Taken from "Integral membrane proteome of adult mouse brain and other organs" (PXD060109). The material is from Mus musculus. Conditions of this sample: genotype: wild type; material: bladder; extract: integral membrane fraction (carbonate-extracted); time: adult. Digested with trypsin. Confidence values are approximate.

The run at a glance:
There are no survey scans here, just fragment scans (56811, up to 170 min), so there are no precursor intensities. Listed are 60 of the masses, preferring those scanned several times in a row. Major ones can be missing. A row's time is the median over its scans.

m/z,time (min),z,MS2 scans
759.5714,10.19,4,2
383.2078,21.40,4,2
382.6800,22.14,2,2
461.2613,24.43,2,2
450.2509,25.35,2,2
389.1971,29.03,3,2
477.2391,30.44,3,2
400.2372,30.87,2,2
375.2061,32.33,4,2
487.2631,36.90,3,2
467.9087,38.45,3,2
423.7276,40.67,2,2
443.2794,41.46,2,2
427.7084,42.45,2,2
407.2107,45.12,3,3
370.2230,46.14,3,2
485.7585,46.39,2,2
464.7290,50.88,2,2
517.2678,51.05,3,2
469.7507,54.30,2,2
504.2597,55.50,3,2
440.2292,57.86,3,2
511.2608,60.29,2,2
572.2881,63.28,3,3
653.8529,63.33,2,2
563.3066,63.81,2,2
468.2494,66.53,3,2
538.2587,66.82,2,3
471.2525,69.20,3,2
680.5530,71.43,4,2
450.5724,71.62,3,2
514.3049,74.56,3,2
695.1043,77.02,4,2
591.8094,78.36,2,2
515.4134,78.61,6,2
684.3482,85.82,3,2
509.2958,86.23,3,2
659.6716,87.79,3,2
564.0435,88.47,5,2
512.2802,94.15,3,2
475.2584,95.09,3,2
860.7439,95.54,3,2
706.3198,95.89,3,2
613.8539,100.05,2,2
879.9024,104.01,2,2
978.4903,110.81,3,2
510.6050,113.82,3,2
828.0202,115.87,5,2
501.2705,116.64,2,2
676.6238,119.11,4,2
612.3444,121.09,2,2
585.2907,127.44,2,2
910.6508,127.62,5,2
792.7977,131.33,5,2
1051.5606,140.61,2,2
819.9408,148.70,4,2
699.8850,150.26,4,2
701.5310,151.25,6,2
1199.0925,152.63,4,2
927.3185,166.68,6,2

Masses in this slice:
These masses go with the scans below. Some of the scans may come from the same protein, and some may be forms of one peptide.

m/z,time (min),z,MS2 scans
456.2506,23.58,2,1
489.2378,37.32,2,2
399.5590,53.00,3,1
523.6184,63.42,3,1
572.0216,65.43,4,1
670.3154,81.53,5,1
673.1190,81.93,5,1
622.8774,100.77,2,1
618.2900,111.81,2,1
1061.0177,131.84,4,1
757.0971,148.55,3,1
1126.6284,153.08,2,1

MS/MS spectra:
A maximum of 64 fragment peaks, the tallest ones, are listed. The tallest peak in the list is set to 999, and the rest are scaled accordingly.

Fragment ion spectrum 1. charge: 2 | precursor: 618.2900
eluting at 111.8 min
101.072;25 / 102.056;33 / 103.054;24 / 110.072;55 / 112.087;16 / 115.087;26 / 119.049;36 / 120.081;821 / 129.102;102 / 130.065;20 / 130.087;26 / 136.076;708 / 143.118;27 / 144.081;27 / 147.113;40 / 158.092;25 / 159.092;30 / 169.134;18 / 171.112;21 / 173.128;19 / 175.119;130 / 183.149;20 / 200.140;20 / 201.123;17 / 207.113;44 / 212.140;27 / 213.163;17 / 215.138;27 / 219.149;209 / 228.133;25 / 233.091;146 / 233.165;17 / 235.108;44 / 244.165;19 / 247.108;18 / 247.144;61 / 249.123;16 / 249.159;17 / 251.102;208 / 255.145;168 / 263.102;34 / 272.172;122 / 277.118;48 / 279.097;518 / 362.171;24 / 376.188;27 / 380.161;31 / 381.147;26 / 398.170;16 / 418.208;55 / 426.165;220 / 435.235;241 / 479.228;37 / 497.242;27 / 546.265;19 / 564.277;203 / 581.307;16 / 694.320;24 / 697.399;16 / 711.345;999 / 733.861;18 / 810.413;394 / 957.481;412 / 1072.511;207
Fragment ions:
175.119 → y1 +R
272.172 → y2 +P
435.235 → y3 +Y
564.277 → y4 +E
711.345 → y5 +F
810.413 → y6 +V
957.481 → y7 +F
1072.511 → y8 +D
279.097 → b2 +YD
426.165 → b3 +F
158.092 → y1-NH3
255.145 → y2-NH3
418.208 → y3-NH3
546.265 → y4-H2O
694.320 → y5-NH3
251.102 → a2
398.170 → a3
219.149 → int FV-CO
235.108 → int DF-CO
247.144 → int FV
249.123 → int FE-CO
263.102 → int DF
277.118 → int FE
362.171 → int DFV
376.188 → int VFE
102.056 → E immonium
112.087 → R-NH3 immonium
120.081 → F immonium
136.076 → Y immonium
Peptide: YDFVFEYPR
Estimated probability: 90%

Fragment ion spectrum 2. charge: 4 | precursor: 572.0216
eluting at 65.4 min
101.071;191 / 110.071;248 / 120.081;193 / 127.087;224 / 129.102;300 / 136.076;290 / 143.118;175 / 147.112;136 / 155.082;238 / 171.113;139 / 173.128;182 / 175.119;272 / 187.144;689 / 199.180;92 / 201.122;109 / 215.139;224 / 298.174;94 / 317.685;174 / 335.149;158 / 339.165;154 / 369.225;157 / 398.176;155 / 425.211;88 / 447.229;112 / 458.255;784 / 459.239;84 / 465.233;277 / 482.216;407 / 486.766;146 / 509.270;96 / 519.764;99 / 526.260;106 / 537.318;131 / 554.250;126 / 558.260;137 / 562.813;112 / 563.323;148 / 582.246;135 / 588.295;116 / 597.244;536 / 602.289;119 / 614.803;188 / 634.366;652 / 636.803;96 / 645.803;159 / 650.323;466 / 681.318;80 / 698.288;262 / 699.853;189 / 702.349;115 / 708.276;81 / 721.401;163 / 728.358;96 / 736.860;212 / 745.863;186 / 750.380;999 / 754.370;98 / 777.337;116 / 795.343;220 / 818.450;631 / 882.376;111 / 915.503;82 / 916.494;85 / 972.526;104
Fragment ions:
175.119 → y1 +R
335.149 → y2 +C(cam)
482.216 → y3 +F
597.244 → y4 +D
698.288 → y5 +T
795.343 → y6 +P
398.176 → y6(2+)
882.376 → y7 +S
582.246 → b5
681.318 → b6 +V
602.289 → b10(2+)
645.803 → b11(2+) +S
702.349 → b12(2+) +I
745.863 → b13(2+) +S
777.337 → y6-H2O
636.803 → b11-H2O(2+)
736.860 → b13-H2O(2+)
298.174 → int ISP
425.211 → int HSIS
101.071 → Q immonium
110.071 → H immonium
120.081 → F immonium
Peptide: SDLHEVKQEHSISPTDFC(cam)R
Estimated probability: 99%

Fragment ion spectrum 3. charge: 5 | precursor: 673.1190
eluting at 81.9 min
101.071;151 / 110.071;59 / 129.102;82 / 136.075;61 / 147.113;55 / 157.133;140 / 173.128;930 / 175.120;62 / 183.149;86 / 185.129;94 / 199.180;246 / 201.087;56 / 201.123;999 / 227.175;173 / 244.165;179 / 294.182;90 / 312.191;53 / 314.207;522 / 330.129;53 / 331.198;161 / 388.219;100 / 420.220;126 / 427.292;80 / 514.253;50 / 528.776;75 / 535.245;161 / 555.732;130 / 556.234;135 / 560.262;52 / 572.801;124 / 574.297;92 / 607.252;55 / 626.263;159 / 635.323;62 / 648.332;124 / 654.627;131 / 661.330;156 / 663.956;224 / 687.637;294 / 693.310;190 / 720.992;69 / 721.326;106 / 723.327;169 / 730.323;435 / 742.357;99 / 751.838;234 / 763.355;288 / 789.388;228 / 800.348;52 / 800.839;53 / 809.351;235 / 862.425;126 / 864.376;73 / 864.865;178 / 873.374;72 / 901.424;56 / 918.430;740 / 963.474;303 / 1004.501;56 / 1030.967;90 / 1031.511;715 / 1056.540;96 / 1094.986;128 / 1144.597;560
Fragment ions:
175.120 → y1 +R
420.220 → y4 +SSA
535.245 → y5 +D
648.332 → y6 +L
763.355 → y7 +D
862.425 → y8 +V
963.474 → y9 +T
607.252 → b14(3+)
626.263 → b15(3+) +G
663.956 → b16(3+) +L
1030.967 → b17(2+) +A
687.637 → b17(3+)
1094.986 → b18(2+) +Q
730.323 → b18(3+)
294.182 → int PLT-H2O
312.191 → int PLT
314.207 → int LTV
101.071 → Q immonium
110.071 → H immonium
136.075 → Y immonium
Peptide: RGDEHHYQC(pam)QVEHEGLAQPLTVDLDSSAR
Estimated probability: 30%

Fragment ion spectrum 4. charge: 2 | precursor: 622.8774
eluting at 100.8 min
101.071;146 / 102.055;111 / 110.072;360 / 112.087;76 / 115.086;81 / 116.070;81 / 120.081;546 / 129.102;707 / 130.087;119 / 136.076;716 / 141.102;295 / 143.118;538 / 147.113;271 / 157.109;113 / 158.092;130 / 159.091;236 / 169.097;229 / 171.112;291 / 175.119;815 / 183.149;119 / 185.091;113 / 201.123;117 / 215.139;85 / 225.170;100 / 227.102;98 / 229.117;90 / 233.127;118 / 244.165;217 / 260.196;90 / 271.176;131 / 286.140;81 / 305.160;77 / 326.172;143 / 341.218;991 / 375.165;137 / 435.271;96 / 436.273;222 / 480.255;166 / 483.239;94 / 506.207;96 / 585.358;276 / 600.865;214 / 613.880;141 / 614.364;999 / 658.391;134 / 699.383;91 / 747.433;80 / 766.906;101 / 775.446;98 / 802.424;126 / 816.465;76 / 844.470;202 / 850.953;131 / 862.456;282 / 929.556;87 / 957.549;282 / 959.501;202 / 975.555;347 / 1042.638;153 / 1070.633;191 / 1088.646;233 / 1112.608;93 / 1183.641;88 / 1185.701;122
Fragment ions:
175.119 → y1 +R
775.446 → y6
975.555 → y8 +TV
1088.646 → y9 +L
658.391 → b6
844.470 → b7 +W
957.549 → b8 +L
1070.633 → b9 +L
157.109 → y1-H2O
158.092 → y1-NH3
271.176 → y2-NH3
929.556 → a8
1042.638 → a9
613.880 → parent-H2O(2+)
614.364 → parent-NH3(2+)
375.165 → int STW
112.087 → R-NH3 immonium
159.091 → W immonium
Peptide: RLTVSTWLLR
Estimated probability: 99%

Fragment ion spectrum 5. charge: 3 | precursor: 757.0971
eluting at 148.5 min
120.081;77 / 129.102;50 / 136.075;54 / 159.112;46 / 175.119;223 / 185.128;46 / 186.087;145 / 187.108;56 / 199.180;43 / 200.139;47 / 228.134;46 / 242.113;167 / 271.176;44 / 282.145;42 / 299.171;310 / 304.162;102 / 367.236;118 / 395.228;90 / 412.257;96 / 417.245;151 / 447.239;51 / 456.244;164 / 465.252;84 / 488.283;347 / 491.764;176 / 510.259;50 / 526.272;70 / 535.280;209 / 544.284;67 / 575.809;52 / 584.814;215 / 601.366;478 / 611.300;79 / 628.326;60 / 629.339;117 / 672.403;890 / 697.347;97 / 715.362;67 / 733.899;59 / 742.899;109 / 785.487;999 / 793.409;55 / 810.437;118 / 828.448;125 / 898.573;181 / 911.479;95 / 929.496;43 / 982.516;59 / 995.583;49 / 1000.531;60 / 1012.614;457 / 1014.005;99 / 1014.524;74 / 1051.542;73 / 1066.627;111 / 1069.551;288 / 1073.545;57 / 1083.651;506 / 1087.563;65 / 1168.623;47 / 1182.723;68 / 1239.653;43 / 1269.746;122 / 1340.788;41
Fragment ions:
175.119 → y1 +R
304.162 → y2 +E
417.245 → y3 +I
488.283 → y4 +A
601.366 → y5 +I
672.403 → y6 +A
785.487 → y7 +L
898.573 → y8 +L
1012.614 → y9 +N
1083.651 → y10 +A
1182.723 → y11 +V
1269.746 → y12 +S
1340.788 → y13 +A
186.087 → b2 +QG
299.171 → b3 +L
412.257 → b4 +I
628.326 → b6 +DT
715.362 → b7 +S
828.448 → b8 +L
929.496 → b9 +T
1000.531 → b10 +A
1087.563 → b11 +S
995.583 → y9-NH3
1066.627 → y10-NH3
282.145 → b3-NH3
395.228 → b4-NH3
510.259 → b5-NH3
611.300 → b6-NH3
697.347 → b7-H2O
810.437 → b8-H2O
911.479 → b9-H2O
982.516 → b10-H2O
1069.551 → b11-H2O
1168.623 → b12-H2O
1239.653 → b13-H2O
271.176 → a3
159.112 → int SV-CO
185.128 → int LA
187.108 → int SV
200.139 → int NL-CO
228.134 → int NL
Peptide: QGLIDTSLTASVANLLAIAIER
Estimated probability: 99%

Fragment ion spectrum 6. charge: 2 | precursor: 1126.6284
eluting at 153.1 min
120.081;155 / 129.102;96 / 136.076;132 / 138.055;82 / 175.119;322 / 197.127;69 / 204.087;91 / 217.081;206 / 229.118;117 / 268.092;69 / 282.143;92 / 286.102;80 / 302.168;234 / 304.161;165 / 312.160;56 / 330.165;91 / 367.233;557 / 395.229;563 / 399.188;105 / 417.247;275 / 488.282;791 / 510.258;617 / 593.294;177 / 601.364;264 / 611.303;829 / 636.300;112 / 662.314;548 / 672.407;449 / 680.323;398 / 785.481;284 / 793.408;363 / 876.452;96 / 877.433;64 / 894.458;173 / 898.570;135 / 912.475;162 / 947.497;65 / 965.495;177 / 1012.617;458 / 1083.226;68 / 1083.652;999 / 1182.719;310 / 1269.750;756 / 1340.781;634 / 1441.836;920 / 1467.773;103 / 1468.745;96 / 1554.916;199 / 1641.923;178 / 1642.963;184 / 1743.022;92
Relative to scan 5, this peptide measures about 17.03 Da lighter. The peaks in common include that scan's y6, y7, y8, y9, y10, y11, y12 and y13. Shifted by that mass: scan 5's b3 to 282.143, b4 to 395.229, b6 to 611.303, b9 to 912.475.
Fragment ions:
175.119 → y1 +R
304.161 → y2 +E
417.247 → y3 +I
488.282 → y4 +A
601.364 → y5 +I
672.407 → y6 +A
785.481 → y7 +L
898.570 → y8 +L
1012.617 → y9 +N
1083.652 → y10 +A
1182.719 → y11 +V
1269.750 → y12 +S
1340.781 → y13 +A
1441.836 → y14 +T
1554.916 → y15 +L
1641.923 → y16 +S
1743.022 → y17 +T
282.143 → b3 +(pyro)-QGL
395.229 → b4 +I
510.258 → b5 +D
611.303 → b6 +T
912.475 → b9 +SLT
1467.773 → b15
593.294 → b6-H2O
680.323 → b7-H2O
793.408 → b8-H2O
894.458 → b9-H2O
965.495 → b10-H2O
367.233 → a4
217.081 → int DT
229.118 → int ID
330.165 → int IDT
Peptide: (pyro)-QGLIDTSLTASVANLLAIAIER
Estimated probability: 99%

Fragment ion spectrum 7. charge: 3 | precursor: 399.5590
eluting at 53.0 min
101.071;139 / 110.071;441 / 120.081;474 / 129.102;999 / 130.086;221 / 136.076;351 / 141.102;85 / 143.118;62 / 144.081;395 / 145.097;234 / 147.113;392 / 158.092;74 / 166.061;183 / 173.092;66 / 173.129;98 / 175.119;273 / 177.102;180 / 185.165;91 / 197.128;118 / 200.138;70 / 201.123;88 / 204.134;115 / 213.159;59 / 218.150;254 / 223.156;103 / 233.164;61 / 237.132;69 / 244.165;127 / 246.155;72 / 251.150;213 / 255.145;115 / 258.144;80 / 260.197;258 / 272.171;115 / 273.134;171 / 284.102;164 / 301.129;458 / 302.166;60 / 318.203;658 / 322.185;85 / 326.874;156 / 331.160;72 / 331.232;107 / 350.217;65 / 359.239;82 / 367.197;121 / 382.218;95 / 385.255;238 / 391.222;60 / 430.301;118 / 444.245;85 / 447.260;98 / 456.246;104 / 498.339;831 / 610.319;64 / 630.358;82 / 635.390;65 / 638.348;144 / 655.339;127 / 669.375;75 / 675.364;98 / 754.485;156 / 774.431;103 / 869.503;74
Fragment ions:
147.113 → y1 +K
260.197 → y2 +L
675.364 → y6
774.431 → y7 +V
456.246 → y8(2+) +H
173.092 → b2 +TA
129.102 → y1-H2O
130.086 → y1-NH3
367.197 → b7-H2O(2+)
145.097 → a2
101.071 → Q immonium
110.071 → H immonium
Peptide: TALHVTQADLK
Estimated probability: 99%
Likely also present: LSKDPNIVIAK/3 at m/z 399.91, with b2 201.123, y2 218.150, y3 331.232, y4 430.301, b4 444.245, b6 655.339, y8 869.503

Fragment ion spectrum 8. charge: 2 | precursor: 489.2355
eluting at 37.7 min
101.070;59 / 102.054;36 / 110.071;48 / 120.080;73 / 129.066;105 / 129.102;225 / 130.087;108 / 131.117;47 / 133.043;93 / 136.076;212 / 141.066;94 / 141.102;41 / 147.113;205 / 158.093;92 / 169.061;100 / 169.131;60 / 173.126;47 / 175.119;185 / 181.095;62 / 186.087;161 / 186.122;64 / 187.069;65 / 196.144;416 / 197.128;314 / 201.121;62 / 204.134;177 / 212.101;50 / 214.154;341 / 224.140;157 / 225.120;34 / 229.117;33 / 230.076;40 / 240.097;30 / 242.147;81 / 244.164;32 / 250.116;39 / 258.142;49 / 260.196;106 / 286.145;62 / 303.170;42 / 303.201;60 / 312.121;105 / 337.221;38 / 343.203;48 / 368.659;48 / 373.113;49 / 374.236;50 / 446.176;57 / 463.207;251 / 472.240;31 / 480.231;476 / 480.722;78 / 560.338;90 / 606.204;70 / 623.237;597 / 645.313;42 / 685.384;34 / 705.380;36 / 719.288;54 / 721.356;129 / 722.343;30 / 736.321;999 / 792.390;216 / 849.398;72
Fragment ions:
175.119 → y1 +R
463.207 → y3 +C(cam)Q
623.237 → y4 +C(cam)
312.121 → y4(2+)
736.321 → y5 +L
368.659 → y5(2+)
849.398 → y6 +I
242.147 → b2 +QI
158.093 → y1-NH3
446.176 → y3-NH3
606.204 → y4-NH3
719.288 → y5-NH3
224.140 → b2-H2O
225.120 → b2-NH3
337.221 → b3-H2O
101.070 → a1
214.154 → a2
480.231 → parent-H2O(2+)
480.722 → parent-NH3(2+)
133.043 → C(cam) immonium
Peptide: QILC(cam)C(cam)QR
Estimated probability: 99%

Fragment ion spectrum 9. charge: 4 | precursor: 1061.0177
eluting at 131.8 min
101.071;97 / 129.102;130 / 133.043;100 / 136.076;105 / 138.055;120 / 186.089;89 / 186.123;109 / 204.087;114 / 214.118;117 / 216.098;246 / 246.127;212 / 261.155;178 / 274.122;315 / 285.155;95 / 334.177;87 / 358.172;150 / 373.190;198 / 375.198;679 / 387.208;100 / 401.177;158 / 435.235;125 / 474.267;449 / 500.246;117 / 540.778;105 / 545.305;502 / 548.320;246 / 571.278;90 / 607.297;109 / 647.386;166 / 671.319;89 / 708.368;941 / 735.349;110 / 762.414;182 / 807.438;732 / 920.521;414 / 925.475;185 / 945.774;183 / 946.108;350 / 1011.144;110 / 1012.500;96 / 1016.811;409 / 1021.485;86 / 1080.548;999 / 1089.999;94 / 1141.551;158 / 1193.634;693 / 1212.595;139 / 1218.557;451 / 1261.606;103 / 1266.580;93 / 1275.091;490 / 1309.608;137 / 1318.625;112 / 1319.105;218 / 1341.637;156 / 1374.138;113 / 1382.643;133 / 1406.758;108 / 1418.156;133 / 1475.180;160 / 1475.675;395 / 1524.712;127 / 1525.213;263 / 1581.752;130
Fragment ions:
261.155 → y2 +NK
375.198 → y3 +N
474.267 → y4 +V
545.305 → y5 +A
708.368 → y6 +Y
807.438 → y7 +V
920.521 → y8 +I
1080.548 → y9 +C(cam)
540.778 → y9(2+)
1193.634 → y10 +I
1406.758 → y12 +NV
435.235 → b4
548.320 → b5 +I
647.386 → b6 +V
762.414 → b7 +D
925.475 → b8 +Y
1012.500 → b9 +S
1141.551 → b10 +E
571.278 → b10(2+)
1212.595 → b11 +A
1341.637 → b12 +E
671.319 → b12(2+)
735.349 → b13(2+) +Q
1089.999 → b19(2+)
1218.557 → b21(2+) +QE
1275.091 → b22(2+) +I
1382.643 → b24(2+) +SQ
1418.156 → b25(2+) +A
945.774 → b25(3+)
1475.180 → b26(2+) +N
1524.712 → b27(2+) +V
1016.811 → b27(3+)
129.102 → y1-H2O
358.172 → y3-NH3
1266.580 → b22-NH3(2+)
1309.608 → b23-H2O(2+)
186.089 → int AN
186.123 → int NV-CO
214.118 → int NV
216.098 → int QS
246.127 → int IC(cam)-CO
274.122 → int IC(cam)
285.155 → int ANV
334.177 → int VYA
373.190 → int VIC(cam)
387.208 → int IC(cam)I
401.177 → int SQAN
101.071 → Q immonium
133.043 → C(cam) immonium
136.076 → Y immonium
946.108 → b25(3+) 13C
1475.675 → b26(2+) 13C
1525.213 → b27(2+) 13C
Peptide: VPTHIVDYSEAEQSDEQLHQEISQANVIC(cam)IVYAVNNK
Estimated probability: 99%

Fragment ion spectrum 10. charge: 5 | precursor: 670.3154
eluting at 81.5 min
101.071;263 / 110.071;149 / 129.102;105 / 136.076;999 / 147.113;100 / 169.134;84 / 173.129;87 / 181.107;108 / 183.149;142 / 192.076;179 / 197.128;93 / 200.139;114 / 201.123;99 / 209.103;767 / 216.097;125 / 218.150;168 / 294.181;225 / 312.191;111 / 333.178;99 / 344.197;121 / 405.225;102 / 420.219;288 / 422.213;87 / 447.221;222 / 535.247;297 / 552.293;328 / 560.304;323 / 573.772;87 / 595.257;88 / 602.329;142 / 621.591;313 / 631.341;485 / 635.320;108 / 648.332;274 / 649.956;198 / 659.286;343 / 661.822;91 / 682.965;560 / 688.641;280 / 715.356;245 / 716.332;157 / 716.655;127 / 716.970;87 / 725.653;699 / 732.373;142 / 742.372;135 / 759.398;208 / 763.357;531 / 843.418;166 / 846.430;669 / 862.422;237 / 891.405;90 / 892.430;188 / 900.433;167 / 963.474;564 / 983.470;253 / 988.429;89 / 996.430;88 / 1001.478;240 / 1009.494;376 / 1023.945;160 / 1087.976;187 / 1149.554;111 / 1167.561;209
Fragment ions:
420.219 → y4
535.247 → y5 +D
648.332 → y6 +L
763.357 → y7 +D
862.422 → y8 +V
963.474 → y9 +T
595.257 → b5
621.591 → b15(3+)
988.429 → b16(2+) +L
659.286 → b16(3+)
1023.945 → b17(2+) +A
682.965 → b17(3+)
1087.976 → b18(2+) +Q
725.653 → b18(3+)
294.181 → int PLT-H2O
312.191 → int PLT
101.071 → Q immonium
110.071 → H immonium
136.076 → Y immonium
Peptide: RGDEHHYQC(cam)QVEHEGLAQPLTVDLDSSAR
Estimated probability: 90%

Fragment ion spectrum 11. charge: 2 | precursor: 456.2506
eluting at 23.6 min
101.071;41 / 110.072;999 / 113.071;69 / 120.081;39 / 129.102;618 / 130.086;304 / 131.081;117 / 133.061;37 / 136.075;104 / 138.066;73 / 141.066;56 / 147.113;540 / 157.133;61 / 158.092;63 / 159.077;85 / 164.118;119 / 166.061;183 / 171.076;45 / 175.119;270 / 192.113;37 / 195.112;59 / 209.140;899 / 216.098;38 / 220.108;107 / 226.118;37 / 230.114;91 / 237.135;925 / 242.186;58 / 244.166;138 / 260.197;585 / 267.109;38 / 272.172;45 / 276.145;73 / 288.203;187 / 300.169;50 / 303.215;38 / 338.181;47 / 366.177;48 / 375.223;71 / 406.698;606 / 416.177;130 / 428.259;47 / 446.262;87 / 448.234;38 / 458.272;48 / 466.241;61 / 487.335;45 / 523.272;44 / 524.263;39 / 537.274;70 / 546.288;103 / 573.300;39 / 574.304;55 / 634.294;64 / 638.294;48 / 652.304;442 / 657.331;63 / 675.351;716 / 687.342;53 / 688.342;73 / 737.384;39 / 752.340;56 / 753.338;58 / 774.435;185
Against scan 7, the neutral mass is about 285.17 Da lighter. Shared peaks include scan 7's y1, y2 and y7.
Fragment ions:
147.113 → y1 +K
260.197 → y2 +L
375.223 → y3 +D
446.262 → y4 +A
774.435 → y7 +VTQ
237.135 → b2 +HV
338.181 → b3 +T
466.241 → b4 +Q
537.274 → b5 +A
652.304 → b6 +D
129.102 → y1-H2O
130.086 → y1-NH3
242.186 → y2-H2O
448.234 → b4-H2O
634.294 → b6-H2O
209.140 → a2
230.114 → int TQ
416.177 → int TQAD
101.071 → Q immonium
110.072 → H immonium
Peptide: HVTQADLK
Estimated probability: 99%

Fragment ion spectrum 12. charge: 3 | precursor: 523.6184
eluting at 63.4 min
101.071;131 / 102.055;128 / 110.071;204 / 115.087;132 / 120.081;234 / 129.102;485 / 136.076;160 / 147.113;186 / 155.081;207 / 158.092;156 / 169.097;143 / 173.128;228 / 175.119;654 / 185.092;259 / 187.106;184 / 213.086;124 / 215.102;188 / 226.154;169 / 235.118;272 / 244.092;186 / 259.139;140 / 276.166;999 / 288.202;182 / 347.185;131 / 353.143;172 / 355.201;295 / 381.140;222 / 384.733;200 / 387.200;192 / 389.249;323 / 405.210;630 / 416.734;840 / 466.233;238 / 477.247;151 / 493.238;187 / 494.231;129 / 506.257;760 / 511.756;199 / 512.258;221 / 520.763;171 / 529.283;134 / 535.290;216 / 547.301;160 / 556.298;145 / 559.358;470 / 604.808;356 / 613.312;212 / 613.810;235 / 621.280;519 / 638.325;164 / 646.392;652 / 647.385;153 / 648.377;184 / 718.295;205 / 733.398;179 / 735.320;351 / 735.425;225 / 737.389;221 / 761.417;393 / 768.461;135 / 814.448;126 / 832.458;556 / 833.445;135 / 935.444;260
Fragment ions:
175.119 → y1 +R
288.202 → y2 +L
389.249 → y3 +T
559.358 → y5 +GL
646.392 → y6 +S
761.417 → y7 +D
832.458 → y8 +A
416.734 → y8(2+)
638.325 → b6
737.389 → b7 +V
158.092 → y1-NH3
814.448 → y8-H2O
110.071 → H immonium
Peptide: KHLSDGVADSGLTLR
Estimated probability: 99%

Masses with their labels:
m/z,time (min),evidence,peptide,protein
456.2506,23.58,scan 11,HVTQADLK,Rhot1
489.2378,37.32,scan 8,QILC(cam)C(cam)QR,Lpar1
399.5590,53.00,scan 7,TALHVTQADLK,a variant or close relative of Rhot1
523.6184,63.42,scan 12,KHLSDGVADSGLTLR,Rhot1
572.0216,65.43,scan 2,SDLHEVKQEHSISPTDFC(cam)R,Rhot1
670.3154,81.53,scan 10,RGDEHHYQC(cam)QVEHEGLAQPLTVDLDSSAR,Fcgrt
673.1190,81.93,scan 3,RGDEHHYQC(pam)QVEHEGLAQPLTVDLDSSAR (only a guess),"Fcgrt, if the peptide is right"
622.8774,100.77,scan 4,RLTVSTWLLR,Lpar1
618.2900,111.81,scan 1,YDFVFEYPR,-
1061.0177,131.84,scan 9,VPTHIVDYSEAEQSDEQLHQEISQANVIC(cam)IVYAVNNK,Rhot1
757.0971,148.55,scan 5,QGLIDTSLTASVANLLAIAIER,Lpar1
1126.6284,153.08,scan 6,(pyro)-QGLIDTSLTASVANLLAIAIER,Lpar1

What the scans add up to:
- Scans 2, 7, 9, 11 and 12: 5 peptides of Mitochondrial Rho GTPase 1 (Rhot1, Q8BG51) or of its close relatives.
- Scans 4, 5, 6 and 8: 3 peptides of Lysophosphatidic acid receptor 1 (Lpar1, P61793). These scans cover residues 115-146 and 324-330 of its 364 residues.